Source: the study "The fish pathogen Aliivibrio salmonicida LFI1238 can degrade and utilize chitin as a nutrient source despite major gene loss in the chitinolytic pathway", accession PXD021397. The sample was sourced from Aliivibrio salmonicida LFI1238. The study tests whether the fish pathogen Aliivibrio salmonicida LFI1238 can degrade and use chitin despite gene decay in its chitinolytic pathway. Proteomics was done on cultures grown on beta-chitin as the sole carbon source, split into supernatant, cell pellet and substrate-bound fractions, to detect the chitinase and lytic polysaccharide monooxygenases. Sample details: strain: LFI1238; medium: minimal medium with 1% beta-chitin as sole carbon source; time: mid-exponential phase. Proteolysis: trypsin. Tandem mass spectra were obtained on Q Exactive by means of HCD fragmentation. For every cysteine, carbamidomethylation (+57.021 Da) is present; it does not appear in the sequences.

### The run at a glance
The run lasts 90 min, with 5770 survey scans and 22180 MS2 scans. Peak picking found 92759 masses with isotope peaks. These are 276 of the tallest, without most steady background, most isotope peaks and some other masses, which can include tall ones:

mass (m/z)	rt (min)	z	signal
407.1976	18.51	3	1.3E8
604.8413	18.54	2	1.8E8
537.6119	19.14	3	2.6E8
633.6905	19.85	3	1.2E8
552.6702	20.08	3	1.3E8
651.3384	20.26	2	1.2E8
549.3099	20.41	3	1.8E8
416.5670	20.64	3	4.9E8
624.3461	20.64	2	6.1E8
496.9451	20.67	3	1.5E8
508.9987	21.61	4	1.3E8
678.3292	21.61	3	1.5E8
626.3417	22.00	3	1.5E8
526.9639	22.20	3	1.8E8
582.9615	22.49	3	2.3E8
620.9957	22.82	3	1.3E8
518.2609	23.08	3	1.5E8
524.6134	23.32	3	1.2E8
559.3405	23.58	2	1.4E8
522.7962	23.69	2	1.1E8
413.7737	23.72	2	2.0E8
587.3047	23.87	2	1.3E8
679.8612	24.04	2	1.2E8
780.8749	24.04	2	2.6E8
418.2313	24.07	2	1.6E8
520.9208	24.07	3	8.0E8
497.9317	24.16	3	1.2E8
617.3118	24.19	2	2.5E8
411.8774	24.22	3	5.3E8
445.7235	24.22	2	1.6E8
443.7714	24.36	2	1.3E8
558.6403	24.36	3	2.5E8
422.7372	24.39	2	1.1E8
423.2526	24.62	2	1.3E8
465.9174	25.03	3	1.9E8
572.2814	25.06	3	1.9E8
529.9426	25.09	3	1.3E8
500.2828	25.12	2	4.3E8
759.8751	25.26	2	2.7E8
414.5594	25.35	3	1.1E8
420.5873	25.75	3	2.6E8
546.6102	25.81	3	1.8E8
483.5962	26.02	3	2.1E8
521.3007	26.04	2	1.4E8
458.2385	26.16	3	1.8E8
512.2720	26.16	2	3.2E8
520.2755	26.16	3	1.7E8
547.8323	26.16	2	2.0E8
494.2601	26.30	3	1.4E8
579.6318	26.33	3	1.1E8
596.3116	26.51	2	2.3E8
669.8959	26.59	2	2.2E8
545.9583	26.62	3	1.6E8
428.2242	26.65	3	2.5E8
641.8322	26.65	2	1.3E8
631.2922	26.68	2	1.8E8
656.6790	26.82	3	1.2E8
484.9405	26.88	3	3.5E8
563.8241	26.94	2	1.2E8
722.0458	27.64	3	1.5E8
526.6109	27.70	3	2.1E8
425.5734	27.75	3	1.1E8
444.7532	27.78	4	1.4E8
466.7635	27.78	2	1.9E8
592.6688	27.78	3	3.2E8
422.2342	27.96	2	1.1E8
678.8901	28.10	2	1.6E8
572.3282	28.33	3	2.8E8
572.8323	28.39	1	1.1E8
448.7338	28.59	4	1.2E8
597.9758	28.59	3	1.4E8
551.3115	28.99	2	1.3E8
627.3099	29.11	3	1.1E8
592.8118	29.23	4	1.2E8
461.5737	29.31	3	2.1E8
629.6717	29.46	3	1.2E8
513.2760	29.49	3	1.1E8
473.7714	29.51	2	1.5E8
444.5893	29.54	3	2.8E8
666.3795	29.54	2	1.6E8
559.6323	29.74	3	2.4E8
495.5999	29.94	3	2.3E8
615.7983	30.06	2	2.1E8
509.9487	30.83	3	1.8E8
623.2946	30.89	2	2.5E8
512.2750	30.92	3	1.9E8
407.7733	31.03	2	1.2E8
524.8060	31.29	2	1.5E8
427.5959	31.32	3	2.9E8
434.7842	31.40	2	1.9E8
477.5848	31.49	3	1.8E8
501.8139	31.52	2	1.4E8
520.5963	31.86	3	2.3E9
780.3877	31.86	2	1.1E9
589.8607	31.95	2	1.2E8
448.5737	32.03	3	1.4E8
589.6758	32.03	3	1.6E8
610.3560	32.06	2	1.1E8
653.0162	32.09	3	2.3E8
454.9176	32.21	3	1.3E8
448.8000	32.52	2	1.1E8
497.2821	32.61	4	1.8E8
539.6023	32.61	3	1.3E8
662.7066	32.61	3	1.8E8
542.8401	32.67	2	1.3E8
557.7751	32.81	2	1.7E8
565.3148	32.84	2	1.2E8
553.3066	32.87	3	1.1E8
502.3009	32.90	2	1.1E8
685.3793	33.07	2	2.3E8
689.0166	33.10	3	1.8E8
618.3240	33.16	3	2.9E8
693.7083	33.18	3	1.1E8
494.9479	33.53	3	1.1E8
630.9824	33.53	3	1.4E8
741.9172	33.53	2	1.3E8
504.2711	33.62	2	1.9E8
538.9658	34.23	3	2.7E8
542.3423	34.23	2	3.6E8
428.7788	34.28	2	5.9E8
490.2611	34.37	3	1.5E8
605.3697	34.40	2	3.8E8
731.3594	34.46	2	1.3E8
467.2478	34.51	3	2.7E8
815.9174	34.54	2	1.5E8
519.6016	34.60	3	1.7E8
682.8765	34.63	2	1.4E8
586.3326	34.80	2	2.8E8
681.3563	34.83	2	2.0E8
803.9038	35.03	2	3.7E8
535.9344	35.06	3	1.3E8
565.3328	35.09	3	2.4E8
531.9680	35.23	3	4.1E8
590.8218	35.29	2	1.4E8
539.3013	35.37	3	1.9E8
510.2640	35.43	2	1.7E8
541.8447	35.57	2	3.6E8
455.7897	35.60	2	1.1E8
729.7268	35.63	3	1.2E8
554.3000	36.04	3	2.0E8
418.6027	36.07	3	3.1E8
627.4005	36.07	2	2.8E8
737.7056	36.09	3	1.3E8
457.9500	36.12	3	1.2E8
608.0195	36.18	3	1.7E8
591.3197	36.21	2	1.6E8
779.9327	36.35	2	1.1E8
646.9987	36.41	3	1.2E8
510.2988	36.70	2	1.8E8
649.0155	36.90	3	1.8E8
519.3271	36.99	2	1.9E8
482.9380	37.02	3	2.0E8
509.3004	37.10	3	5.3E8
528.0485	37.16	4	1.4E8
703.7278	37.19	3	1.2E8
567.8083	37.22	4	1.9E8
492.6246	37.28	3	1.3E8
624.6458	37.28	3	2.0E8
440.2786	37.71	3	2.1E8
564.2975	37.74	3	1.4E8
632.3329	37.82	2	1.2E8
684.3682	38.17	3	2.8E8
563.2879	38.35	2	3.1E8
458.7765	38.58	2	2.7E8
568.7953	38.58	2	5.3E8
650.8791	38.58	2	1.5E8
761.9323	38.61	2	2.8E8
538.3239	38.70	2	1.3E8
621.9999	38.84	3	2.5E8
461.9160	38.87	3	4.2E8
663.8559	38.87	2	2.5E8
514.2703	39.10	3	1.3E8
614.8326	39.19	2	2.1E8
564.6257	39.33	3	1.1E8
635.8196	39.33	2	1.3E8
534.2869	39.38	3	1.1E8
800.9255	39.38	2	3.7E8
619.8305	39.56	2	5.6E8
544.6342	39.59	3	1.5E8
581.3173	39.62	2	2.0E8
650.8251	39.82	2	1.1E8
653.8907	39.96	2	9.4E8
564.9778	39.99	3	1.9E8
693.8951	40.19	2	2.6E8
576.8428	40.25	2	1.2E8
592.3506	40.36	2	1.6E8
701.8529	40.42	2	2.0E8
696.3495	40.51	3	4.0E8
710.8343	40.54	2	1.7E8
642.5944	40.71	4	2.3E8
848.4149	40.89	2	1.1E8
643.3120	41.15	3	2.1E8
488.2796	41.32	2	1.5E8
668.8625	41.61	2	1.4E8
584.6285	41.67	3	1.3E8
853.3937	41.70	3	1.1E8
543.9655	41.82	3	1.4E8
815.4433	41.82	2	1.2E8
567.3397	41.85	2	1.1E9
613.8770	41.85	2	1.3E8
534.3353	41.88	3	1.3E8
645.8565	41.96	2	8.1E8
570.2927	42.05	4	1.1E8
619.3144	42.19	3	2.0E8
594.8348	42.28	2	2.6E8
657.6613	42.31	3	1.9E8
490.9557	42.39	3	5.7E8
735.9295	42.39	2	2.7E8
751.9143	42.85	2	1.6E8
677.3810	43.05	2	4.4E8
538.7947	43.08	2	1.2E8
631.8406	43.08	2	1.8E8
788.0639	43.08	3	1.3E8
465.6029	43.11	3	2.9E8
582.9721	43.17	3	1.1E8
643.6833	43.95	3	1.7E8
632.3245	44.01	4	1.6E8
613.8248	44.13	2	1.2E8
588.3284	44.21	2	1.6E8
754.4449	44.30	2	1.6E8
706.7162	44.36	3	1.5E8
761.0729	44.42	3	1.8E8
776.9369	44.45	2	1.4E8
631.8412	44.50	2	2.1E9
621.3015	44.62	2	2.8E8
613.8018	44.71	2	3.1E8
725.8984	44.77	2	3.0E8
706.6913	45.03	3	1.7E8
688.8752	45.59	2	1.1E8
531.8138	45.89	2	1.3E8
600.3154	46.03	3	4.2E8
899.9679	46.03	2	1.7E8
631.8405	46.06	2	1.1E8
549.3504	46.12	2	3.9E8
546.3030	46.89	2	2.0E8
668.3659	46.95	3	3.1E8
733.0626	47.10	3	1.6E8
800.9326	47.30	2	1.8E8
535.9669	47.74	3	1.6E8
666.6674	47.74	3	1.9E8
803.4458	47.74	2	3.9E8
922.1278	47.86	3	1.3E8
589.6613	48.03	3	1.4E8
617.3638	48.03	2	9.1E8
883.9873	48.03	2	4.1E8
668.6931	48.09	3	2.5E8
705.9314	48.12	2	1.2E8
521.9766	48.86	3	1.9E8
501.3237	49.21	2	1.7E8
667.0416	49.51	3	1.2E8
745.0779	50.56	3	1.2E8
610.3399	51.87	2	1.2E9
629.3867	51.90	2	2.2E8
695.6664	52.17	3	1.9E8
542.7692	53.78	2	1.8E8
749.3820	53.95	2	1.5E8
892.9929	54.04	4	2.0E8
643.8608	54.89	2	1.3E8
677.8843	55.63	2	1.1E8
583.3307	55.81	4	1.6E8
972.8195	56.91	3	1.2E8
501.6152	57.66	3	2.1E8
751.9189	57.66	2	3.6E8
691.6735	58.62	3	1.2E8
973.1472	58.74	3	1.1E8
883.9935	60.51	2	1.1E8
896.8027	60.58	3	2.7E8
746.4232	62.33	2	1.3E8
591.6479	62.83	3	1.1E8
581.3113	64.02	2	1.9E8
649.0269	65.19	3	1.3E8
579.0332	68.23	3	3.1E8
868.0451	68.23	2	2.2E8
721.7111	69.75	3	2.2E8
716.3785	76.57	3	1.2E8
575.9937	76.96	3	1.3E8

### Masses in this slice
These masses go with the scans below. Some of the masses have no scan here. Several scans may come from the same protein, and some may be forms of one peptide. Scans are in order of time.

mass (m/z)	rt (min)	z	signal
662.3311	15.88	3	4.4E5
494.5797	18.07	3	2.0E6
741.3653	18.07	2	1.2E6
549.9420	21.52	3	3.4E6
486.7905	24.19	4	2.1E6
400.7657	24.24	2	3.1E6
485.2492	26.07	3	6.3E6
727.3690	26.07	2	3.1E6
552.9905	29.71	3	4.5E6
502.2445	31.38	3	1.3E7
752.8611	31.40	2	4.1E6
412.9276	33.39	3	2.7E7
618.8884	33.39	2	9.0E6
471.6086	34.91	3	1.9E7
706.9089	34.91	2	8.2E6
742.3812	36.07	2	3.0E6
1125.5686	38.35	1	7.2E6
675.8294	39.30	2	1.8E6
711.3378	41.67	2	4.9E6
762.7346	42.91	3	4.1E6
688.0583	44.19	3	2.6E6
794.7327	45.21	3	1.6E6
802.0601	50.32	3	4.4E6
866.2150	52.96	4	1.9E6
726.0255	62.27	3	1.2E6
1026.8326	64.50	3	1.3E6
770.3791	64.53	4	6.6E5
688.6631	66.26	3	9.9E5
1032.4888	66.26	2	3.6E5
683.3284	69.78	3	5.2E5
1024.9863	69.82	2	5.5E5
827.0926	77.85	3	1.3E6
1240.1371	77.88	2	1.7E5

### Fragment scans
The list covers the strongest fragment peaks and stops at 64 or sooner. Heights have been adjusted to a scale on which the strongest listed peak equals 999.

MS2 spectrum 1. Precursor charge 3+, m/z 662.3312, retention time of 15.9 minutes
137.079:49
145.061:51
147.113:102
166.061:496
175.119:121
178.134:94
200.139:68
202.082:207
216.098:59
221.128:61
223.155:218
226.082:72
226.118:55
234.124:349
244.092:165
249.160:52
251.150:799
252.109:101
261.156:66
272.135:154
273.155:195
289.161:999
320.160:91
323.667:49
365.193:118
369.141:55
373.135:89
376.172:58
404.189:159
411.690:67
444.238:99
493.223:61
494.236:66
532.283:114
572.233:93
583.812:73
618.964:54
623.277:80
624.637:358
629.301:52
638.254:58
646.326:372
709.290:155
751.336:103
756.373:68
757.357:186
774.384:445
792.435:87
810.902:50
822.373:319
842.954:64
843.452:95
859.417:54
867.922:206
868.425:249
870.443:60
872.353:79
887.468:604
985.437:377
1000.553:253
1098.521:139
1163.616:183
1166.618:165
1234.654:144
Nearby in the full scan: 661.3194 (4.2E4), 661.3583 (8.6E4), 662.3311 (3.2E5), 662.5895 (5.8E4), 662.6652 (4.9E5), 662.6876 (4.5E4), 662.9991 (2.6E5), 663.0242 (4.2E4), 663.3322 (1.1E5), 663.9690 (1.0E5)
Proposed sequence: IHNEEQAYILQNKDNR (very strong, 99%)
Peak labels: y2 = 289.161 | b2 = 251.150 | y7 = 887.468 | y6 = 774.384 | b8 = 985.437 | y5 = 646.326 | y15+++ = 624.637 | b7 = 822.373 | y8 = 1000.553 | y14++ isotope = 868.425 | a2 = 223.155 | y14++ = 867.922 | y6-NH3 = 757.357 | y9 = 1163.616 | int NE = 244.092 | y3 = 404.189 | y2-NH3 = 272.135 | y10 = 1234.654 | b9 = 1098.521 | y1 = 175.119 | b3 = 365.193 | y4 = 532.283 | b6 = 751.336 | int HN = 252.109 | y7++ = 444.238 | int NEE = 373.135 | b5 = 623.277 | int NE-H2O = 226.082 | y6-H2O = 756.373 | b7++ = 411.690 | b4 = 494.236 | b8++ = 493.223 | y7-NH3 = 870.443 | int NE-CO = 216.098 | b6++ = 376.172 | y14-NH3++ = 859.417 | y5-NH3 = 629.301 | y13++ = 810.902 | y5++ = 323.667

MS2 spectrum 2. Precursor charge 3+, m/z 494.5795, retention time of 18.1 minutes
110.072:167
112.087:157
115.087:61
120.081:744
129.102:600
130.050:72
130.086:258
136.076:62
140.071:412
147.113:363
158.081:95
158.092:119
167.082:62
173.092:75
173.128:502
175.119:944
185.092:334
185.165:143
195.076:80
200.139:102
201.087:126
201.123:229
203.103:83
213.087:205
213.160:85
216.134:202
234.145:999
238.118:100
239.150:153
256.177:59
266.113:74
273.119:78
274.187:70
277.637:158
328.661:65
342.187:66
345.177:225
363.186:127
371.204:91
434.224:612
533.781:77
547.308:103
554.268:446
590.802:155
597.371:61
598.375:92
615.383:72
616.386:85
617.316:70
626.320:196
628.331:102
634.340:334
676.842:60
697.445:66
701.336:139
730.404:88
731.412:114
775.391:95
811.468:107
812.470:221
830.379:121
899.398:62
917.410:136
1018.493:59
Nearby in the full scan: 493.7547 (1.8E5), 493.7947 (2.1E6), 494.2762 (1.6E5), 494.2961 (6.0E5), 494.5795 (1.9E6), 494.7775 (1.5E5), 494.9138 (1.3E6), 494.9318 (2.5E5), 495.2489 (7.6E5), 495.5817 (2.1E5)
Proposed sequence: ETANRFESIAESK (very strong, 99%)
Peak labels: y2 = 234.145 | immonium F = 120.081 | y4 = 434.224 | y1-H2O = 129.102 | int SI-CO = 173.128 | b5-H2O = 554.268 | y1 = 147.113 | y6 = 634.340 | y1-NH3 = 130.086 | int SI = 201.123 | y3-H2O = 345.177 | b2-H2O = 213.087 | y2-H2O = 216.134 | y11++ = 626.320 | b5-H2O++ = 277.637 | immonium R-NH3 = 112.087 | y10++ = 590.802 | b6-H2O = 701.336 | b8-H2O = 917.410 | y3 = 363.186 | int AE = 201.087 | b7-H2O = 830.379 | y5 = 547.308 | a2 = 203.103 | y9++ = 533.781 | y3-H2O++ = 173.092 | y6-NH3 = 617.316 | int ANR = 342.187 | y12++ = 676.842

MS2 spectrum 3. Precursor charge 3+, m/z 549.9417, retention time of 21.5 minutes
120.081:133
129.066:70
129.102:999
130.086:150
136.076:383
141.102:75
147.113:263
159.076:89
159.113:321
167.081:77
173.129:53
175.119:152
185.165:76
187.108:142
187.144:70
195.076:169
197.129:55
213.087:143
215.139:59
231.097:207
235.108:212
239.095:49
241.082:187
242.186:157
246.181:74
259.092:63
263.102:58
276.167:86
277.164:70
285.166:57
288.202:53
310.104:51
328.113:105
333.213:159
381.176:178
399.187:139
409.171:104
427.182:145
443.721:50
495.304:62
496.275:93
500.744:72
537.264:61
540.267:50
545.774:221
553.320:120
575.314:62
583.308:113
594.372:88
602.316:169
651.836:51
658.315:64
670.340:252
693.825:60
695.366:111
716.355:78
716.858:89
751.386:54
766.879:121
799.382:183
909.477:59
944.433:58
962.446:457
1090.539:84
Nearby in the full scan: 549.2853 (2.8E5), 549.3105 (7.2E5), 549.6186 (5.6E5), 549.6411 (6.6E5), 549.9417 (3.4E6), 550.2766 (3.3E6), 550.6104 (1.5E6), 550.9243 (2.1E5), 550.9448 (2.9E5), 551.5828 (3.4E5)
Proposed sequence: EESVIKYESSYSVK (very strong, 99%)
Peak labels: y1-H2O = 129.102 | y8 = 962.446 | immonium Y = 136.076 | int SV-CO = 159.113 | y1 = 147.113 | y6 = 670.340 | y9++ = 545.774 | a2 = 231.097 | b2-H2O = 241.082 | y7 = 799.382 | y10++ = 602.316 | y3 = 333.213 | int IK = 242.186 | y1-NH3 = 130.086 | b4-H2O = 427.182 | int SV = 187.108 | y5 = 583.308 | y12++ = 695.366 | b3-H2O = 328.113 | y4 = 496.275 | y9 = 1090.539 | y2 = 246.181 | b2 = 259.092 | y9-NH3++ = 537.264 | y8-H2O = 944.433 | b5-H2O = 540.267

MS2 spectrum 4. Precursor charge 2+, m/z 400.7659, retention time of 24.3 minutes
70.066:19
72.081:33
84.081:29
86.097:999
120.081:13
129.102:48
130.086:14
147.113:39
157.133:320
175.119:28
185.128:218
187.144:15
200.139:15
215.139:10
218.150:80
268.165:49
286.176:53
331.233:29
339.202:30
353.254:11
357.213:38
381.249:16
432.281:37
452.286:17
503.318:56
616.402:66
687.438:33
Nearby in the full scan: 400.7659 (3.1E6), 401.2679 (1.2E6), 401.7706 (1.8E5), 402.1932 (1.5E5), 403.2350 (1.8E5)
Proposed sequence: LALATIAK (very strong, 99%)
Peak labels: immonium L/I = 86.097 | a2 = 157.133 | b2 = 185.128 | y2 = 218.150 | y6 = 616.402 | y5 = 503.318 | int LAT = 286.176 | int LAT-H2O = 268.165 | y1-H2O = 129.102 | y1 = 147.113 | int ALAT = 357.213 | y4 = 432.281 | y7 = 687.438 | y3 = 331.233 | immonium K-NH3 = 84.081 | b5-H2O = 452.286 | y2-H2O = 200.139 | int TI-CO = 187.144 | y1-NH3 = 130.086 | int TI = 215.139

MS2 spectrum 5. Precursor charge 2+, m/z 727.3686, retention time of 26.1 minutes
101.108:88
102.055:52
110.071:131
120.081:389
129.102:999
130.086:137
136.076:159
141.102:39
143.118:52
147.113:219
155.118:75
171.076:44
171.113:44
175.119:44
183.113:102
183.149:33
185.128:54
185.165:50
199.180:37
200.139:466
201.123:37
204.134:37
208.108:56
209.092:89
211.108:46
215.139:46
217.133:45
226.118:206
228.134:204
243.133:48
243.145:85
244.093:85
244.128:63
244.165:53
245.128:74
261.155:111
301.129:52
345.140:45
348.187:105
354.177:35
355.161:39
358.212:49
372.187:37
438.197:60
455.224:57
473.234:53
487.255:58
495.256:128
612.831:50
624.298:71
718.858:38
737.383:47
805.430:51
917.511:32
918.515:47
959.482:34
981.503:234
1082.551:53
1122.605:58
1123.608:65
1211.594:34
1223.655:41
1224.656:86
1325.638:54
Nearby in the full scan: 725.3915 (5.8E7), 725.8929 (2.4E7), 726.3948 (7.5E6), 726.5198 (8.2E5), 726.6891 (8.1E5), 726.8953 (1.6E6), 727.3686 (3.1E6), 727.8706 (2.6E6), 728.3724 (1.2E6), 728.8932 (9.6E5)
Proposed sequence: KNETPFLEFSNK (very strong, 99%)
Peak labels: y1-H2O = 129.102 | immonium F = 120.081 | y8 = 981.503 | y1 = 147.113 | b2-NH3 = 226.118 | y1-NH3 = 130.086 | y4 = 495.256 | y2 = 261.155 | y3 = 348.187 | a1 = 101.108 | b2 = 243.145 | y5 = 624.298 | y2-NH3 = 244.128 | int PFLE = 487.255 | b4-H2O = 455.224 | y11 = 1325.638 | b4 = 473.234 | y9 = 1082.551 | immonium E = 102.055 | int PFL = 358.212 | y6 = 737.383 | int NET = 345.140 | b3-NH3 = 355.161 | prec-NH3++ = 718.858 | b3 = 372.187 | b3-H2O = 354.177 | y10 = 1211.594 | b8 = 959.482

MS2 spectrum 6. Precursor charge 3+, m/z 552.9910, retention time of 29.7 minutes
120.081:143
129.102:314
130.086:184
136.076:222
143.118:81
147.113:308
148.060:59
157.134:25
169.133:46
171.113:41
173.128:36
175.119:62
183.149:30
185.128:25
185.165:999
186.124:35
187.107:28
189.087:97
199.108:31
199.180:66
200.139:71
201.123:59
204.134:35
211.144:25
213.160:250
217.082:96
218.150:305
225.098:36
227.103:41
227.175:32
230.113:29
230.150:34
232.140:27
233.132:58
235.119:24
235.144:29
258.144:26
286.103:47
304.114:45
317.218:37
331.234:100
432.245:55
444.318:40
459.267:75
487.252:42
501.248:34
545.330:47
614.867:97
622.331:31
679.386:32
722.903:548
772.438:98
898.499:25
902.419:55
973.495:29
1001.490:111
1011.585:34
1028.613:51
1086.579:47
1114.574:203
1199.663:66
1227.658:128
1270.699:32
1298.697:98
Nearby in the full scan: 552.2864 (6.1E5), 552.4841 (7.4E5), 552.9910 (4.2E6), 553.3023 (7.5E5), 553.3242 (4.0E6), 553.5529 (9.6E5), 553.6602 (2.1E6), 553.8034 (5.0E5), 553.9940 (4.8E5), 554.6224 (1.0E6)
Proposed sequence: LVSESLAEREVLLAK (very strong, 99%)
Peak labels: a2 = 185.165 | y13++ = 722.903 | y1-H2O = 129.102 | y1 = 147.113 | y2 = 218.150 | b2 = 213.160 | b10 = 1114.574 | y1-NH3 = 130.086 | y3 = 331.234 | y14++ = 772.438 | y11++ = 614.867 | int SE-CO = 189.087 | int SE = 217.082 | y2-H2O = 200.139 | int LL-CO = 199.180 | y2-NH3 = 201.123 | y9 = 1028.613 | a10 = 1086.579 | int SES-H2O = 286.103 | int SES = 304.114 | y4 = 444.318 | y9-NH3 = 1011.585 | y12++ = 679.386 | int LL = 227.175 | int VS = 187.107 | int LA = 185.128 | int LA-CO = 157.134

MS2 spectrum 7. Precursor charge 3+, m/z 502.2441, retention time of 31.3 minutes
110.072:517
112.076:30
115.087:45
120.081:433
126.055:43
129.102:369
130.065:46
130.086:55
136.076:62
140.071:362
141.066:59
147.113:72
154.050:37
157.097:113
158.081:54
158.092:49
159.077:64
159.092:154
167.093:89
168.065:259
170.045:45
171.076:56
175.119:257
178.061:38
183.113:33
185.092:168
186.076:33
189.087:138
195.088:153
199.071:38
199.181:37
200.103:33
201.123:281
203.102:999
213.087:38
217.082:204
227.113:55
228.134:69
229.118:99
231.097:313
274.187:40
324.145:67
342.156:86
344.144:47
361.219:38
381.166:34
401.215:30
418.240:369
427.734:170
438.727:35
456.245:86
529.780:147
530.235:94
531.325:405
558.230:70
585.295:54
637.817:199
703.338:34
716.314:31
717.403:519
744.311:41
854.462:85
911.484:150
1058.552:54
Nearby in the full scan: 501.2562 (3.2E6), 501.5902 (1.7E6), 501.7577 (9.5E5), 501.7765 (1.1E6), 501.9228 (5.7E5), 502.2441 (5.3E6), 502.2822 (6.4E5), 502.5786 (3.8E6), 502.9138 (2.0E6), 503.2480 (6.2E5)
Proposed sequence: TESEFGHWLGSVR (very strong, 99%)
Peak labels: a2 = 203.102 | y6 = 717.403 | immonium H = 110.072 | immonium F = 120.081 | y5 = 531.325 | y4 = 418.240 | b2 = 231.097 | y1 = 175.119 | int ES = 217.082 | y11++ = 637.817 | y7++ = 427.734 | immonium W = 159.092 | int GH = 195.088 | y8 = 911.484 | y9++ = 529.780 | int ES-CO = 189.087 | int GH-CO = 167.093 | y8++ = 456.245 | int FGH = 342.156 | y7 = 854.462 | int HW = 324.145 | y10-H2O++ = 585.295 | y9 = 1058.552 | y1-NH3 = 158.092 | y2 = 274.187 | int ES-H2O = 199.071 | y3 = 361.219 | b2-H2O = 213.087 | int GHW = 381.166 | y4-NH3 = 401.215

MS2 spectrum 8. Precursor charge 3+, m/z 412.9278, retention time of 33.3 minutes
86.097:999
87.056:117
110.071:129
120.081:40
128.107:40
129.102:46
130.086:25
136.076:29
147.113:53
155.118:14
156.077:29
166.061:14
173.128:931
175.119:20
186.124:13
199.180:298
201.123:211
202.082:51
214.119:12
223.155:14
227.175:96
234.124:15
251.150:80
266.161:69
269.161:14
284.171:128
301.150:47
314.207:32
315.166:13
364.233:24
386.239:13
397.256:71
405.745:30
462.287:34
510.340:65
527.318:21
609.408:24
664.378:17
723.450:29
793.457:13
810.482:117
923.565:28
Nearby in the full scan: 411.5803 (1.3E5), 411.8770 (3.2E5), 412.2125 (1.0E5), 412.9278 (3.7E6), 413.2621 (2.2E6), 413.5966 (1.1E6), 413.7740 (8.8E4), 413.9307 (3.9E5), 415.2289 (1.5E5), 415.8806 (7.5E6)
Proposed sequence: SLILSNVILHK (very strong, 99%)
Peak labels: immonium L/I = 86.097 | a2 = 173.128 | int LI-CO = 199.180 | b2 = 201.123 | immonium H = 110.071 | y2 = 284.171 | immonium N = 87.056 | y7 = 810.482 | int LI = 227.175 | int LH = 251.150 | y3 = 397.256 | y2-H2O = 266.161 | y4 = 510.340 | y1 = 147.113 | int SN = 202.082 | int SNV = 301.150 | y1-H2O = 129.102 | y8++ = 462.287 | b3 = 314.207 | y7++ = 405.745 | y6 = 723.450 | y8 = 923.565 | y1-NH3 = 130.086 | int ILH = 364.233 | y5 = 609.408 | int LH-CO = 223.155 | int NV-CO = 186.124 | int LSN = 315.166 | y7-NH3 = 793.457 | int NV = 214.119

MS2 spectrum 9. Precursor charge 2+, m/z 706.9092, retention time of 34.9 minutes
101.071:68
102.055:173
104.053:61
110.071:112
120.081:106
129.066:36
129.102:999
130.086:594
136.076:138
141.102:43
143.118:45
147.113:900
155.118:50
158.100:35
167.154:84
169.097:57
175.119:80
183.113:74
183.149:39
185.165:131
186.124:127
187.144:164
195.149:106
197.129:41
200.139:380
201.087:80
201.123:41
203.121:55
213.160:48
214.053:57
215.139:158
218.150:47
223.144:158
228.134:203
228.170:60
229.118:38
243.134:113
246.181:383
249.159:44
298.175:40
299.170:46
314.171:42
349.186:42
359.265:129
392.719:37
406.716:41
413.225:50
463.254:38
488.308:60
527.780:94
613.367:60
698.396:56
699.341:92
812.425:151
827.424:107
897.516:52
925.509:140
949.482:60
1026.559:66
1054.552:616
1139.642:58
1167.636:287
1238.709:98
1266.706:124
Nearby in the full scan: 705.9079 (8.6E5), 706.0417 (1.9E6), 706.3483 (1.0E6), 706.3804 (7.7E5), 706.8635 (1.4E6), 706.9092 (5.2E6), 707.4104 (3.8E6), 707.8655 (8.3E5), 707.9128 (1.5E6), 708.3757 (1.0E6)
Proposed sequence: NLAERDLIELVK (very strong, 99%)
Peak labels: y1-H2O = 129.102 | y1 = 147.113 | b9 = 1054.552 | y1-NH3 = 130.086 | y2 = 246.181 | a2 = 200.139 | b10 = 1167.636 | b2 = 228.134 | immonium E = 102.055 | int IE-CO = 215.139 | b7 = 812.425 | b8 = 925.509 | int LV-CO = 185.165 | y3 = 359.265 | b11 = 1266.706 | int IE = 243.134 | a11 = 1238.709 | b9++ = 527.780 | b6 = 699.341 | int AE = 201.087 | a9 = 1026.559 | y4 = 488.308 | y2-H2O = 228.170 | a10 = 1139.642 | prec-NH3++ = 698.396 | a8 = 897.516 | int LV = 213.160 | b3 = 299.170 | int LAE = 314.171 | int DL-CO = 201.123 | b7++ = 406.716 | int DL = 229.118 | b8++ = 463.254

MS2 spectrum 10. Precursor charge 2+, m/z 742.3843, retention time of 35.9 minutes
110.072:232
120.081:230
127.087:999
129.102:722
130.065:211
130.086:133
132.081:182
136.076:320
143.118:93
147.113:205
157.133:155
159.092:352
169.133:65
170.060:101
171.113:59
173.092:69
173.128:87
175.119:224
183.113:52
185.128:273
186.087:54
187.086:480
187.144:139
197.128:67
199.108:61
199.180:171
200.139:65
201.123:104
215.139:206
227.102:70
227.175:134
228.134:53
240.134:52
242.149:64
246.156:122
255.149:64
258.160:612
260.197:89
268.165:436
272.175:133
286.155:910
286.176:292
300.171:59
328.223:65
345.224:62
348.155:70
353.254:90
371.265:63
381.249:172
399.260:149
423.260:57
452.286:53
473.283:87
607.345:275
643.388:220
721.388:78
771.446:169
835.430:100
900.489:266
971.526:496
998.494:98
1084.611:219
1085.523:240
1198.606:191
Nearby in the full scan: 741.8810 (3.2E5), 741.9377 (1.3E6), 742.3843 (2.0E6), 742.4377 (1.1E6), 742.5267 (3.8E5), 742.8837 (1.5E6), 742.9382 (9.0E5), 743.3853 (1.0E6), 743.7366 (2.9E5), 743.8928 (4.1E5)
Proposed sequence: VWLSYNNPSYLK (very strong, 98%)
Peak labels: b2 = 286.155 | y1-H2O = 129.102 | a2 = 258.160 | immonium W = 159.092 | immonium Y = 136.076 | y5 = 607.345 | y9 = 1085.523 | y1 = 147.113 | y10 = 1198.606 | y1-NH3 = 130.086 | y7 = 835.430 | y8 = 998.494 | y2 = 260.197 | y6 = 721.388 | int PSY = 348.155 | y3 = 423.260
Further peaks fit a co-eluting peptide: IATLLAEQGIQVAR (2+, m/z 741.94): y1 = 175.119 | b2 = 185.128 | y2 = 246.156 | b3 = 286.176 | y3 = 345.224 | b4 = 399.260 | y4 = 473.283 | y6 = 643.388 | y7 = 771.446 | y8 = 900.489 | y9 = 971.526 | y10 = 1084.611

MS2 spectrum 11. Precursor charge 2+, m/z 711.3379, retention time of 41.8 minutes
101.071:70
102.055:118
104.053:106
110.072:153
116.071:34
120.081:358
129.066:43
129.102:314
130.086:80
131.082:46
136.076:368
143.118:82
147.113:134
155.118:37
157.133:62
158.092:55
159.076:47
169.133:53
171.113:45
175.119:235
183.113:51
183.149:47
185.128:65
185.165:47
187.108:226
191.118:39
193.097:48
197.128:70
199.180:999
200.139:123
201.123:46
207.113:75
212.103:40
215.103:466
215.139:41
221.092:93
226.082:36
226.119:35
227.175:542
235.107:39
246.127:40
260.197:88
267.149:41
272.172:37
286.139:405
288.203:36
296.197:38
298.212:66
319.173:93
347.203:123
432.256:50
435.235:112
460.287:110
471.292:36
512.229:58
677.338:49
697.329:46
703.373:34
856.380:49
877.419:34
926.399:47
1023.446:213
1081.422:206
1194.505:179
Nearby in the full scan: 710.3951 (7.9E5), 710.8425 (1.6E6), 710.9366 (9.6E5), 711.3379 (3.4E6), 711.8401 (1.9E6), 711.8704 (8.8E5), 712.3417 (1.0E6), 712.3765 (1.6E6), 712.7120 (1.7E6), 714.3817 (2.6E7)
Proposed sequence: DVALPGGDFDYPR (very strong, 99%)
Peak labels: b2 = 215.103 | b3 = 286.139 | immonium Y = 136.076 | immonium F = 120.081 | y1 = 175.119 | a2 = 187.108 | y9 = 1023.446 | y3 = 435.235 | y9++ = 512.229 | y1-NH3 = 158.092 | y8 = 926.399 | y5 = 697.329 | int PGG = 212.103 | y2 = 272.172

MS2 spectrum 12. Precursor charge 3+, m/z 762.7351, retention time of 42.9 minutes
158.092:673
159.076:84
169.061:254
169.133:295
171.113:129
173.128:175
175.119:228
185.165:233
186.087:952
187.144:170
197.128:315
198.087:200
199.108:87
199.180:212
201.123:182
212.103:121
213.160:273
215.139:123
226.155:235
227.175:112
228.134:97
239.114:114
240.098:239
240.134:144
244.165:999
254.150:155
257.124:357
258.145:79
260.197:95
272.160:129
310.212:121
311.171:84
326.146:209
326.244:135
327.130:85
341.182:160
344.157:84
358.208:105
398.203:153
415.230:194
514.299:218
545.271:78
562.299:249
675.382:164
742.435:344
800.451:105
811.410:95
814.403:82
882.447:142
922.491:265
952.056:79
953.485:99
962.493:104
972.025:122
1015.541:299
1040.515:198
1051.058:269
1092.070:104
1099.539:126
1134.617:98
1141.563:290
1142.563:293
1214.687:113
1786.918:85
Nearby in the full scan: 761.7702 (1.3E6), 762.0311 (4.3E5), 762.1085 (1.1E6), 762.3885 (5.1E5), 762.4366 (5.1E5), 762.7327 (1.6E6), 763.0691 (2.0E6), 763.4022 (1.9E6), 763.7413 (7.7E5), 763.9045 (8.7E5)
Proposed sequence: NAASVNMDLRPTEVIIFGNPK (very strong, 99%)
Peak labels: y2 = 244.165 | b2 = 186.087 | a2 = 158.092 | b3 = 257.124 | y13++ = 742.435 | y18++ = 1015.541 | int VI = 213.160 | y19++ = 1051.058 | y16++ = 922.491 | b2-NH3 = 169.061 | y5 = 562.299 | b3-NH3 = 240.098 | y2-H2O = 226.155 | int VI-CO = 185.165 | int II-CO = 199.180 | b4-H2O = 326.146 | y4 = 415.230 | y6 = 675.382 | y3-NH3 = 341.182 | y4-NH3 = 398.203 | int ASV-H2O = 240.134 | int VII = 326.244 | int PT-CO = 171.113 | y17++ = 972.025 | int NP = 212.103 | b3-H2O = 239.114 | y11 = 1214.687 | int II = 227.175 | y3 = 358.208 | int PT = 199.108 | b4-NH3 = 327.130 | int AS = 159.076 | b4 = 344.157 | int ASV = 258.145 | y5-NH3 = 545.271

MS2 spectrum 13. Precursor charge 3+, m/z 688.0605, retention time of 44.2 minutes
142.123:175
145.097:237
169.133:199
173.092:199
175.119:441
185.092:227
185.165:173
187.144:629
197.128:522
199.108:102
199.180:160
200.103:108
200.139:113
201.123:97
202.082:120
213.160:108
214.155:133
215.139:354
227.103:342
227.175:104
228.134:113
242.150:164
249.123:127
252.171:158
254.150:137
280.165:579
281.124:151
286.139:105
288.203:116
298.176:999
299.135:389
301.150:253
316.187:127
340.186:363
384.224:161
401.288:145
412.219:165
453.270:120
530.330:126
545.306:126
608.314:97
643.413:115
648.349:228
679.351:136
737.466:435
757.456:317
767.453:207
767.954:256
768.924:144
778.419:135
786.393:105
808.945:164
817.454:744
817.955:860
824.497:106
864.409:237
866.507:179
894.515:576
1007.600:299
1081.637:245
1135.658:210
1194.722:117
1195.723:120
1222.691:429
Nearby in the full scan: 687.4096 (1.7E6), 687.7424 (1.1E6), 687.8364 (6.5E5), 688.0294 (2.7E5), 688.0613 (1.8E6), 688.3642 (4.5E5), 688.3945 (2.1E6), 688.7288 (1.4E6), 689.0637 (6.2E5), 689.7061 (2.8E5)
Proposed sequence: LTTLPSNLSQLHNLELLR (very strong, 99%)
Peak labels: b3-H2O = 298.176 | y14++ isotope = 817.955 | y14++ = 817.454 | a2 = 187.144 | y7 = 894.515 | b2-H2O = 197.128 | y1 = 175.119 | y10 = 1222.691 | int PSN = 299.135 | b2 = 215.139 | y6 = 757.456 | y8 = 1007.600 | int PS = 185.092 | y9 = 1135.658 | int LPSN = 412.219 | y14-NH3++ = 808.945 | int QL = 242.150 | int LL-CO = 199.180 | int PSN-H2O = 281.124 | y3 = 401.288 | y13++ = 768.924 | int QL-CO = 214.155 | b3 = 316.187 | y4 = 530.330 | int SN = 202.082 | y2 = 288.203 | y5 = 643.413 | int NL = 228.134 | int NL-CO = 200.139 | int LL = 227.175 | int LS = 201.123
Further peaks fit a co-eluting peptide: TAQILPEIISKEPLGPVVR (3+, m/z 687.41): b2 = 173.092 | b3 = 301.150 | y7 = 737.466 | y8 = 866.507 | y10 = 1081.637 | y11 = 1194.722

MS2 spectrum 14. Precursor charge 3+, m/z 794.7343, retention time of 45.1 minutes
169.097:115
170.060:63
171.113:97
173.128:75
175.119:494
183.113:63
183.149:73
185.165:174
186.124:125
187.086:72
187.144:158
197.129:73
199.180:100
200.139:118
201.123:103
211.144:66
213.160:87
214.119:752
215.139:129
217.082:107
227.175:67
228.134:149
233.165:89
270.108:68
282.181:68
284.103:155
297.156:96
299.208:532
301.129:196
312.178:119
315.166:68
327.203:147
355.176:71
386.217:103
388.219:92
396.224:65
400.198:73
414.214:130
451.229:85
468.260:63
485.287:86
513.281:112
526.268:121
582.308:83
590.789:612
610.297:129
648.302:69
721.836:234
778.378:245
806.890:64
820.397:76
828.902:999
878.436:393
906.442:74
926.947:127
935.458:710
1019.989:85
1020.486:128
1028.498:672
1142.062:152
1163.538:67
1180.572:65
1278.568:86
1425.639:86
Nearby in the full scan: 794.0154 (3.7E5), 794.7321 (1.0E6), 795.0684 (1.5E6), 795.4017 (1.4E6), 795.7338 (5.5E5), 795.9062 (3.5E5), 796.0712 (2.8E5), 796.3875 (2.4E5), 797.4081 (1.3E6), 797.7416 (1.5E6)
Proposed sequence: VGGLWNVTLFDEQTNTRFER (very strong, 99%)
Peak labels: y13++ = 828.902 | b3 = 214.119 | y15++ = 935.458 | y16++ = 1028.498 | y9++ = 590.789 | a4 = 299.208 | y1 = 175.119 | y14++ = 878.436 | y12++ = 778.378 | y11++ = 721.836 | int WN = 301.129 | int TL-CO = 187.144 | y19++ = 1142.062 | int GGL = 228.134 | b4 = 327.203 | int LWN = 414.214 | int TL = 215.139 | b6-NH3 = 610.297 | y16-NH3++ isotope = 1020.486 | y15-NH3++ = 926.947 | a3 = 186.124 | y8++ = 526.268 | b5 = 513.281 | int VT = 201.123 | int GL = 171.113 | int NVT-H2O = 297.156 | a5 = 485.287 | y11-NH3 = 1425.639 | y10-NH3 = 1278.568 | y3 = 451.229 | y16-NH3++ = 1019.989 | y13-NH3++ = 820.397 | int VT-CO = 173.128 | y7-NH3 = 906.442 | int WNV = 400.198 | int TL-H2O = 197.129 | y10++ = 648.302 | int NVT = 315.166 | y9-NH3 = 1163.538 | y9 = 1180.572 | int VT-H2O = 183.113

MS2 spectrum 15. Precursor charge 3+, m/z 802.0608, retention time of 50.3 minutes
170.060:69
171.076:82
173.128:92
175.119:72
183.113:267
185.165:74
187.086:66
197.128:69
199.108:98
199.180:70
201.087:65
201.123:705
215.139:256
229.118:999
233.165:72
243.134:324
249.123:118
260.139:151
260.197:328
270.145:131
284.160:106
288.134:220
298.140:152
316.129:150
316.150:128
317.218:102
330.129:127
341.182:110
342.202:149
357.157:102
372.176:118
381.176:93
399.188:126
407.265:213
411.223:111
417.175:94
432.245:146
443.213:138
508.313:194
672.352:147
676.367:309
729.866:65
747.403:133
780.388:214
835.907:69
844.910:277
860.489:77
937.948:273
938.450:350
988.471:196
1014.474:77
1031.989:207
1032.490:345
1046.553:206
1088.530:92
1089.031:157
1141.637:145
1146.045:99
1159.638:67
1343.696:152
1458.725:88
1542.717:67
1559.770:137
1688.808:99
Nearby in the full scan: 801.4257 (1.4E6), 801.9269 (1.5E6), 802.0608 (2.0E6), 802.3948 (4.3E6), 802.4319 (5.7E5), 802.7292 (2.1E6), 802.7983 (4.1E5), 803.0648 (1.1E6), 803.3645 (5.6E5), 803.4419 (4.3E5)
Proposed sequence: IDLSTWETDSDSNRYLTFIK (very strong, 99%)
Peak labels: b2 = 229.118 | a2 = 201.123 | y15++ isotope = 938.450 | y17++ isotope = 1032.490 | y2 = 260.197 | y14++ = 844.910 | y15++ = 937.948 | int LT = 215.139 | int TW = 288.134 | y13++ = 780.388 | y3 = 407.265 | y17++ = 1031.989 | y16++ = 988.471 | y4 = 508.313 | y18++ isotope = 1089.031 | int DLS-H2O = 298.140 | y11 = 1343.696 | int TW-CO = 260.139 | int WE = 316.129 | b3 = 342.202 | y11++ = 672.352 | y9 = 1141.637 | y13 = 1559.770 | int DLS = 316.150 | int TF = 249.123 | b4-H2O = 411.223 | y14 = 1688.808 | y19++ = 1146.045 | int TWE = 417.175 | y18++ = 1088.530 | y12 = 1458.725 | int LT-H2O = 197.128 | y14-H2O++ = 835.907 | y12++ = 729.866

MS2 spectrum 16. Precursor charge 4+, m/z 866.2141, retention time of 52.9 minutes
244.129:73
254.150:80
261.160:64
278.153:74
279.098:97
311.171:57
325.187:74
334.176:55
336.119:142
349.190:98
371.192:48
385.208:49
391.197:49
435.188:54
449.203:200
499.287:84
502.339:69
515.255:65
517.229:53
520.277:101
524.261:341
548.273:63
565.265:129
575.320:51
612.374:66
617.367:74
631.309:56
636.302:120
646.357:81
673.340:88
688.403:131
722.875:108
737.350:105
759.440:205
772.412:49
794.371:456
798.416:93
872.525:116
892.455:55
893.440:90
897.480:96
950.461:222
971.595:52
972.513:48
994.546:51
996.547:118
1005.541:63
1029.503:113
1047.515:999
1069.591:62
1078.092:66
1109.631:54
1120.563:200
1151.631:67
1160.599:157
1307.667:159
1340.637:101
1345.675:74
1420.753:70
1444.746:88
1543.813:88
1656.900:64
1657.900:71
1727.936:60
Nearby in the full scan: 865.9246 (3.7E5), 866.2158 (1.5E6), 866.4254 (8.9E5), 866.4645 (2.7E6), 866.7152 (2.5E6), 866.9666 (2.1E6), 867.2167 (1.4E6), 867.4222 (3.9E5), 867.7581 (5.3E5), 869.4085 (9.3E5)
Proposed sequence: LGYDVTISRDPQVVLAADKLFLPGVGTASEAMK (very strong, 99%)
Peak labels: y11 = 1047.515 | y8 = 794.371 | y11++ = 524.261 | y10 = 950.461 | b4 = 449.203 | b10 = 1120.563 | y13 = 1307.667 | y12 = 1160.599 | int GYD = 336.119 | y5 = 565.265 | y6 = 636.302 | y11-H2O = 1029.503 | b13++ = 722.875 | y7 = 737.350 | a5 = 520.277 | y3 = 349.190 | int YD = 279.098 | y9 = 893.440 | b12++ = 673.340 | b14 = 1543.813 | b13 = 1444.746 | int PGV = 254.150 | y2 = 278.153 | int PQV = 325.187 | b12 = 1345.675 | int DK = 244.129 | b15 isotope = 1657.900 | y14 = 1420.753 | int KLFL = 502.339 | b21++ = 1151.631 | b20++ = 1078.092 | y11-H2O++ = 515.255 | int LF = 261.160 | b15 = 1656.900 | b5 = 548.273 | b9 = 1005.541 | b16 = 1727.936 | int PGVG = 311.171 | b6-H2O = 631.309 | b3 = 334.176 | int GYDV = 435.188 | b14++ = 772.412 | int LAAD = 371.192

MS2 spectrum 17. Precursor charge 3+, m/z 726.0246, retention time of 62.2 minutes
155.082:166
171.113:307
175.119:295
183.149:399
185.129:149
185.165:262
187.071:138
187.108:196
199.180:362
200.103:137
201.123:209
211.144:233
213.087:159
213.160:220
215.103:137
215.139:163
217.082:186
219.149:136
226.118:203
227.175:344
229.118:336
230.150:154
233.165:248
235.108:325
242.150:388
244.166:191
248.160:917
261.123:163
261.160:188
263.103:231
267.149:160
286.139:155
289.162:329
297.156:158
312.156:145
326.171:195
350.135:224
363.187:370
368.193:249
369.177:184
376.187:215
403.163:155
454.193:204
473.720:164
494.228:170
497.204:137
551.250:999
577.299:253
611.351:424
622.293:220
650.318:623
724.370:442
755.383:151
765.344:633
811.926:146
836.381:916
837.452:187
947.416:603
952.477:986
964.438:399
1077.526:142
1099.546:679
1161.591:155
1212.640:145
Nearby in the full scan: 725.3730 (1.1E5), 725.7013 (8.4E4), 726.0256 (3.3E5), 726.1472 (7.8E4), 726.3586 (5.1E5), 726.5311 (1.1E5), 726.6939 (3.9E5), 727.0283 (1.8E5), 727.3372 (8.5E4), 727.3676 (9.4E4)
Proposed sequence: KVSDFFLDFLQADVGMDTK (very strong, 99%)
Peak labels: y5 = 551.250 | b8 = 952.477 | y2 = 248.160 | y8 = 836.381 | b9 = 1099.546 | y7 = 765.344 | y6 = 650.318 | y9-NH3 = 947.416 | b6 = 724.370 | y9 = 964.438 | int LQ = 242.150 | y3 = 363.187 | int LD = 229.118 | int DF-CO = 235.108 | b5 = 577.299 | int FL-CO = 233.165 | b2-NH3 = 211.144 | int DF = 263.103 | int SDF = 350.135 | int FLD = 376.187 | int LD-CO = 201.123 | int VS = 187.108 | int FL = 261.160 | b7 = 837.452 | int DT = 217.082 | y4 = 494.228 | y9-H2O++ = 473.720 | int DVGM = 403.163 | int ADV = 286.139 | y2-H2O = 230.150 | b10 = 1212.640 | y10 = 1077.526 | int AD = 187.071 | int QA = 200.103 | int DV = 215.103 | int SDFF = 497.204

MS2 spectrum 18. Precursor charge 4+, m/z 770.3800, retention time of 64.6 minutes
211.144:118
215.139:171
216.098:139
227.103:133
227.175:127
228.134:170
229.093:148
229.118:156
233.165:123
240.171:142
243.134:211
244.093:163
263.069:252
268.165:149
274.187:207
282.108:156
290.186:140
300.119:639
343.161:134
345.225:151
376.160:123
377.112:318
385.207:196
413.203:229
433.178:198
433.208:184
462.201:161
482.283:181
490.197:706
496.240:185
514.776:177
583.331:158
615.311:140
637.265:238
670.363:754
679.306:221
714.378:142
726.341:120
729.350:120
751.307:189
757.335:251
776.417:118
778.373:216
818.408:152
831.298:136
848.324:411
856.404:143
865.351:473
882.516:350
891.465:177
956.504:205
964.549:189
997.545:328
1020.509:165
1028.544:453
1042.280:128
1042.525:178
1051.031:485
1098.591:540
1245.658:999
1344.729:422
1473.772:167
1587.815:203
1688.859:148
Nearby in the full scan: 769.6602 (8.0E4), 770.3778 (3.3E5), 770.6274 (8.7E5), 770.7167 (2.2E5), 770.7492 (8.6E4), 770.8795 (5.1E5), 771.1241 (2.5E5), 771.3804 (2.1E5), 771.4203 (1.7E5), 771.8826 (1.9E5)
Proposed sequence: M[Oxidation]DNLFNNIPSDLTNEVFTDLVSTHAVR (very strong, 99%)
Peak labels: y11 = 1245.658 | y6 = 670.363 | b4 = 490.197 | int PSD = 300.119 | y10 = 1098.591 | y19++ = 1051.031 | b7 = 865.351 | y12 = 1344.729 | b7-NH3 = 848.324 | y8 = 882.516 | y9 = 997.545 | b3 = 377.112 | b2 = 263.069 | b5 = 637.265 | int IPSD = 413.203 | y2 = 274.187 | y14 = 1587.815 | b6 = 751.307 | y4 = 482.283 | y19-NH3++ = 1042.525 | int LT = 215.139 | int NL = 228.134 | y13 = 1473.772 | int NE = 244.093 | a4 = 462.201 | y5 = 583.331 | int DL = 229.118 | int PSD-H2O = 282.108 | y3 = 345.225 | int NN = 229.093 | y15 = 1688.859 | int TN = 216.098 | int DNL = 343.161 | int FNN = 376.160 | int IP = 211.144

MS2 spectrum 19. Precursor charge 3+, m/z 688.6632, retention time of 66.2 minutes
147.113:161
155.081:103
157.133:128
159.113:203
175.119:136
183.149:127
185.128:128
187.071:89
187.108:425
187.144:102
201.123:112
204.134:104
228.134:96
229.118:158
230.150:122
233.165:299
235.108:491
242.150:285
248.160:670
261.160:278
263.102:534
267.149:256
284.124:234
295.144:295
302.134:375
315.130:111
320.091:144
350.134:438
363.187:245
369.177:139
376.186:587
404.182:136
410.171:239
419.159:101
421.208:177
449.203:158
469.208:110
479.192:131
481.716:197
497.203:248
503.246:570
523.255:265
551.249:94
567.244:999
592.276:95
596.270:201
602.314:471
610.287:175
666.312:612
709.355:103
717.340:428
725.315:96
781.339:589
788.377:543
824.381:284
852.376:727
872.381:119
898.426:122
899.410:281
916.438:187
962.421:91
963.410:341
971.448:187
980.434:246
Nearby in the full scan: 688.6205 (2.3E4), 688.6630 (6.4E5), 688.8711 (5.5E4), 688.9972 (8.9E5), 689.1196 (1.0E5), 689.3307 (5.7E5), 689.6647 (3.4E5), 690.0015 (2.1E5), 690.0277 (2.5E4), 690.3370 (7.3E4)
Proposed sequence: VSDFFLDFLQADVGM[Oxidation]DTK (strong, 90%)
Peak labels: y5 = 567.244 | y8 = 852.376 | y2 = 248.160 | y6 = 666.312 | y7 = 781.339 | int FLD = 376.186 | y5-CH4SO = 503.246 | y8-CH4SO = 788.377 | int DF = 263.102 | int DF-CO = 235.108 | y6-CH4SO = 602.314 | int SDF = 350.134 | y7-CH4SO = 717.340 | b2 = 187.108 | b3 = 302.134 | y9-NH3 = 963.410 | int FL-CO = 233.165 | int FF = 295.144 | int LQ = 242.150 | b7 = 824.381 | int FL = 261.160 | int DFFL = 523.255 | int FF-CO = 267.149 | int SDFF = 497.203 | y9 = 980.434 | y3 = 363.187 | int DFF = 410.171 | y5++ = 284.124 | a2 = 159.113 | b5 = 596.270 | y9-H2O++ = 481.716 | y9-CH4SO = 916.438 | b8 = 971.448 | a4 = 421.208 | y1 = 147.113 | int LD = 229.118 | b4 = 449.203 | int GM[Oxidation]D = 320.091 | y2-H2O = 230.150 | int LD-CO = 201.123 | int QAD = 315.130 | b6 = 709.355 | int DVGM[Oxidation] = 419.159 | y9-H2O = 962.421 | int AD = 187.071

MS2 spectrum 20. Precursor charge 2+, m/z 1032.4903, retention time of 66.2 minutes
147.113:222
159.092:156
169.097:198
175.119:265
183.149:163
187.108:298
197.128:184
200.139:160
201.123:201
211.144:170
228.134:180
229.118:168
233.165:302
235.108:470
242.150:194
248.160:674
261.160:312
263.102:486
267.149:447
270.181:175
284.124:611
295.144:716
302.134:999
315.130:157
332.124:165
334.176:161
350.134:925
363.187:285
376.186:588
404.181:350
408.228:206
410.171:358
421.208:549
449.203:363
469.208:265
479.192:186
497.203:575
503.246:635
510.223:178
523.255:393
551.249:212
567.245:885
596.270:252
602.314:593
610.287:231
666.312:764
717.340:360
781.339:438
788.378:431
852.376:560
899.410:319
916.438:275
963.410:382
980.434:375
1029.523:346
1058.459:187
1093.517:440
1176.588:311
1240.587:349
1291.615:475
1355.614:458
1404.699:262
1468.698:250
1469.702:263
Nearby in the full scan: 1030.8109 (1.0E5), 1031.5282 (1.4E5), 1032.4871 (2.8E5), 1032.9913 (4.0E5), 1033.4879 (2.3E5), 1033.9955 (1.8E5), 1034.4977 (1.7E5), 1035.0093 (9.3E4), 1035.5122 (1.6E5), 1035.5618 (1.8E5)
Same neutral mass as scan 19, in a different charge state and at about the same time. The peaks in common include that scan's y1, y2, y3, y5, y6, y7, y8 and y9.
Proposed sequence: VSDFFLDFLQADVGM[Oxidation]DTK (very strong, 99%)
Peak labels: b3 = 302.134 | int SDF = 350.134 | y5 = 567.245 | y6 = 666.312 | y2 = 248.160 | y5-CH4SO = 503.246 | b3-H2O = 284.124 | y6-CH4SO = 602.314 | int FLD = 376.186 | int SDFF = 497.203 | y8 = 852.376 | a4 = 421.208 | y12-CH4SO = 1291.615 | y12 = 1355.614 | y10 = 1093.517 | y7 = 781.339 | y8-CH4SO = 788.378 | int DFFL = 523.255 | y9-NH3 = 963.410 | y9 = 980.434 | b4 = 449.203 | y7-CH4SO = 717.340 | int DFF = 410.171 | y11 = 1240.587 | y10-CH4SO = 1029.523 | y11-CH4SO = 1176.588 | b2 = 187.108 | y3 = 363.187 | y9-CH4SO = 916.438 | y13 isotope = 1469.702 | y13-CH4SO = 1404.699 | b5 = 596.270 | y13 = 1468.698 | y1 = 147.113 | int FFL = 408.228 | b2-H2O = 169.097 | y4 = 510.223 | int SDF-H2O = 332.124 | int QAD = 315.130

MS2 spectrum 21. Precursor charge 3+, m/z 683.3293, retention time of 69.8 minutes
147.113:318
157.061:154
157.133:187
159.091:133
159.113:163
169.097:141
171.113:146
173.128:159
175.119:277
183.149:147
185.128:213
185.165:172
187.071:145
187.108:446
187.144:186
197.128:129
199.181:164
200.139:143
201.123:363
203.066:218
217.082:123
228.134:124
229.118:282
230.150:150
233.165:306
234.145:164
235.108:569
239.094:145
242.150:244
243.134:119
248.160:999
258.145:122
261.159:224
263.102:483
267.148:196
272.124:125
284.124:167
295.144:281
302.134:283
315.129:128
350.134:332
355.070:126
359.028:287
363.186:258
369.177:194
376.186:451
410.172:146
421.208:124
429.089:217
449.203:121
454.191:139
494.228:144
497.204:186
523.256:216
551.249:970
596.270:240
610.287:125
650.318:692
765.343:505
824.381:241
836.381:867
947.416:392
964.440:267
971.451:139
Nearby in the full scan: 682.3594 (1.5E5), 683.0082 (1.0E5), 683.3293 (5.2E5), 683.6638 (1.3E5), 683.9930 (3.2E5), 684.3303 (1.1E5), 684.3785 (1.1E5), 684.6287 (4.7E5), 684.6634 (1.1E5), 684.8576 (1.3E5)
Compared with scan 20, the neutral mass is about 16.00 Da lighter. Recurring here: that scan's b2, b3, b4, b5, y1, y2 and y3. Shifted by that mass: that scan's y4 to 494.228, y5 to 551.249, y6 to 650.318, y7 to 765.343, y8 to 836.381.
Proposed sequence: VSDFFLDFLQADVGMDTK (very strong, 99%)
Peak labels: y2 = 248.160 | y5 = 551.249 | y8 = 836.381 | y6 = 650.318 | int DF-CO = 235.108 | y7 = 765.343 | int DF = 263.102 | int FLD = 376.186 | b2 = 187.108 | y9-NH3 = 947.416 | int LD-CO = 201.123 | int SDF = 350.134 | y1 = 147.113 | int FL-CO = 233.165 | b3 = 302.134 | int LD = 229.118 | int FF = 295.144 | y9 = 964.440 | y3 = 363.186 | int LQ = 242.150 | b7 = 824.381 | b5 = 596.270 | int FL = 261.159 | int SD = 203.066 | int DFFL = 523.256 | int FF-CO = 267.148 | int SDFF = 497.204 | b3-H2O = 284.124 | a2 = 159.113 | y2-H2O = 230.150 | int DFF = 410.172 | int AD = 187.071 | y4 = 494.228 | b2-H2O = 169.097 | b8 = 971.451 | int QAD = 315.129 | int DVG = 272.124 | a4 = 421.208 | int DT = 217.082 | b4 = 449.203

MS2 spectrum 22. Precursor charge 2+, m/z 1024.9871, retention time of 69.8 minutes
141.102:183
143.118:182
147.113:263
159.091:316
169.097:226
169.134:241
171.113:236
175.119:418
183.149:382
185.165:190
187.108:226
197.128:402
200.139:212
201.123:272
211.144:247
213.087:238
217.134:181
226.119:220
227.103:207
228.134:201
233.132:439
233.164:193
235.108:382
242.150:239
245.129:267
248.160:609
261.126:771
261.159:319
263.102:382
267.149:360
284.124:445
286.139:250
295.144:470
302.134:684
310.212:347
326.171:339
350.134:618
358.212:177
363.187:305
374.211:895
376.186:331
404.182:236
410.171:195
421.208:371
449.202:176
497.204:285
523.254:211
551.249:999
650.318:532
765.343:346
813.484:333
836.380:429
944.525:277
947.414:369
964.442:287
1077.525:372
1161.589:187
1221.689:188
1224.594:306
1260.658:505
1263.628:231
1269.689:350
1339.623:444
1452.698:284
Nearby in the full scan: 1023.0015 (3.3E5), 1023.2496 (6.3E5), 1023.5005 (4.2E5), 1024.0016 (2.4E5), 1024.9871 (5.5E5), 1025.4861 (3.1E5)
Proposed sequence: VSDFFLDFLQADVGMDTK at M+1 (very strong, 99%)
Peak labels: y5 = 551.249 | b3 = 302.134 | int SDF = 350.134 | y2 = 248.160 | y6 = 650.318 | b3-H2O = 284.124 | y12 = 1339.623 | y8 = 836.380 | y10 = 1077.525 | a4 = 421.208 | y9-NH3 = 947.414 | y7 = 765.343 | int FLD = 376.186 | y11 = 1224.594 | y3 = 363.187 | y9 = 964.442 | int SDFF = 497.204 | y13 = 1452.698 | y1 = 147.113 | int ADV = 286.139 | b2 = 187.108 | b2-H2O = 169.097 | int DFFL = 523.254 | int DFF = 410.171 | b4 = 449.202

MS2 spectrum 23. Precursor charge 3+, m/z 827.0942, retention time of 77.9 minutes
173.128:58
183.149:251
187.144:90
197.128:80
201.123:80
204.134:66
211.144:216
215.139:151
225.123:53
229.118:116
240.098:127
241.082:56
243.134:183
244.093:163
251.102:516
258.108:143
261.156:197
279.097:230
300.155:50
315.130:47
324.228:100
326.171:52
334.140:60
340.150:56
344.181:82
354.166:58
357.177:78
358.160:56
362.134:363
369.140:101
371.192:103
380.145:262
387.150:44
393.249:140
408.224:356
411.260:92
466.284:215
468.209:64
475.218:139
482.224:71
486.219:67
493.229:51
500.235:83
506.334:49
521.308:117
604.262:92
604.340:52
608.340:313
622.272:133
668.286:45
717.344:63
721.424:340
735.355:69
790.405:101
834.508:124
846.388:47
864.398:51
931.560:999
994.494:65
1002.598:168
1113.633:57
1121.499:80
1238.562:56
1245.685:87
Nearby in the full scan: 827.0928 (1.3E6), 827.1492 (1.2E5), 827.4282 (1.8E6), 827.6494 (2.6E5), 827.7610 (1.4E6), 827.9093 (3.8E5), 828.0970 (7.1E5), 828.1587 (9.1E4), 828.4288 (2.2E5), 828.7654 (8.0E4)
Proposed sequence: DYTLELEQELDQAPLLSIFGGK (very strong, 99%)
Peak labels: y9 = 931.560 | a2 = 251.102 | b3-H2O = 362.134 | y4 = 408.224 | y7 = 721.424 | y6 = 608.340 | b3 = 380.145 | int PL-CO = 183.149 | b2 = 279.097 | int PL = 211.144 | y9++ = 466.284 | y3 = 261.156 | int LE = 243.134 | y10 = 1002.598 | int DQ = 244.093 | int TL = 215.139 | int EQ = 258.108 | b4-H2O = 475.218 | b5 = 622.272 | int EQ-H2O = 240.098 | y8 = 834.508 | y5 = 521.308 | int LD = 229.118 | int LEQ = 371.192 | int EQE-H2O = 369.140 | int PLL = 324.228 | b5-H2O = 604.262 | int PLLS = 411.260 | int TL-CO = 187.144 | y12 = 1245.685 | int ELEQ = 500.235 | int TLE = 344.181 | b9 = 1121.499 | int TL-H2O = 197.128 | int LS = 201.123 | int LDQ = 357.177 | b6 = 735.355 | int QELD = 486.219 | y2 = 204.134 | b6-H2O = 717.344 | int LS-CO = 173.128 | y11-NH3 = 1113.633 | int ELD-H2O = 340.150 | int ELD = 358.160 | int LE-H2O = 225.123 | int TLE-H2O = 326.171 | b7 = 864.398 | b4 = 493.229 | b7-H2O = 846.388 | int DQA = 315.130 | int EQE = 387.150
Further peaks fit a co-eluting peptide: NAAGELEVEVGSEVDVALDAVEDGFGETQLSR (4+, m/z 827.15): y5 = 604.340 | y7 = 790.405 | y9 = 994.494 | y11 = 1238.562

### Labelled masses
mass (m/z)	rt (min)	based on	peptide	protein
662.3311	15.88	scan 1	IHNEEQAYILQNKDNR	glpD
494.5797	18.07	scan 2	ETANRFESIAESK	Exported protein (B6ERD3)
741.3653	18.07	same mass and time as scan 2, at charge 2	ETANRFESIAESK	Exported protein (B6ERD3)
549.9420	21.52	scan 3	EESVIKYESSYSVK	Exported protein (B6ERD3)
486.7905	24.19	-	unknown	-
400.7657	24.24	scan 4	LALATIAK	Exported protein (B6ERD3)
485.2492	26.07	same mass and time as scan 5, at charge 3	KNETPFLEFSNK	VSAL_I1059
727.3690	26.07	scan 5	KNETPFLEFSNK	VSAL_I1059
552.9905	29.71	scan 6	LVSESLAEREVLLAK	glpD
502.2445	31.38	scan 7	TESEFGHWLGSVR	VSAL_I1059
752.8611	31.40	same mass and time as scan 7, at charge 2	TESEFGHWLGSVR	VSAL_I1059
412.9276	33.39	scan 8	SLILSNVILHK	VSAL_I1059
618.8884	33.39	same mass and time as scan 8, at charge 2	SLILSNVILHK	VSAL_I1059
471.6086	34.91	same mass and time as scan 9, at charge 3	NLAERDLIELVK	hisH
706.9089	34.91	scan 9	NLAERDLIELVK	hisH
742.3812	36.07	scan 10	VWLSYNNPSYLK	Exported protein (B6ERD3)
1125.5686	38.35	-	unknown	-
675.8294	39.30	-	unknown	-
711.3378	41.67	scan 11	DVALPGGDFDYPR	glpD
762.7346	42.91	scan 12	NAASVNMDLRPTEVIIFGNPK	Exported protein (B6ERD3)
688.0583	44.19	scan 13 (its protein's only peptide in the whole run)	LTTLPSNLSQLHNLELLR	Protein kinase domain-containing protein (B6EQM8) (rests on one peptide)
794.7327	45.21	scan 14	VGGLWNVTLFDEQTNTRFER	glpD
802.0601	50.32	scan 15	IDLSTWETDSDSNRYLTFIK	VSAL_I1059
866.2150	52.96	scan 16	LGYDVTISRDPQVVLAADKLFLPGVGTASEAMK	hisH
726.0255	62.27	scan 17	KVSDFFLDFLQADVGMDTK	VSAL_I1059
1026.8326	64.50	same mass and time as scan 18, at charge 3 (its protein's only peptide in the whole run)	M[Oxidation]DNLFNNIPSDLTNEVFTDLVSTHAVR	Cupin type-2 domain-containing protein (B6ELV6) (rests on one peptide)
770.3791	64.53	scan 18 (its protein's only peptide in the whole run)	M[Oxidation]DNLFNNIPSDLTNEVFTDLVSTHAVR	Cupin type-2 domain-containing protein (B6ELV6) (rests on one peptide)
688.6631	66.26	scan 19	VSDFFLDFLQADVGM[Oxidation]DTK	VSAL_I1059
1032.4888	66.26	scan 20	VSDFFLDFLQADVGM[Oxidation]DTK	VSAL_I1059
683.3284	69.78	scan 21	VSDFFLDFLQADVGMDTK	VSAL_I1059
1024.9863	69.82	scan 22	VSDFFLDFLQADVGMDTK at M+1	VSAL_I1059
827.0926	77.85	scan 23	DYTLELEQELDQAPLLSIFGGK	glpD
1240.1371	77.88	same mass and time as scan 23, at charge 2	DYTLELEQELDQAPLLSIFGGK	glpD

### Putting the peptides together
- Scans 1, 6, 11, 14 and 23: 5 peptides of Glycerol-3-phosphate dehydrogenase (glpD, B6ER11). These scans cover residues 73-87, 188-207, 249-264, 343-364 and 393-405 of its 515 residues.
- Scans 2, 3, 4, 10 and 12: 5 peptides of Exported protein (VSAL_II0512, B6ERD3). These scans cover residues 23-49, 62-82, 112-123 and 145-152 of its 152 residues.
- Scans 5, 7, 8, 15, 17, 19, 20, 21 and 22: 6 peptides of Nucleoid-associated protein VSAL_I1059 (VSAL_I1059, B6EIV0). These scans cover residues 2-12, 60-84, 153-172 and 178-196 of its 338 residues.
- Scans 9 and 16: 2 peptides of Imidazole glycerol phosphate synthase subunit HisH (hisH, B6EJ91). These scans cover residues 26-70 of its 204 residues.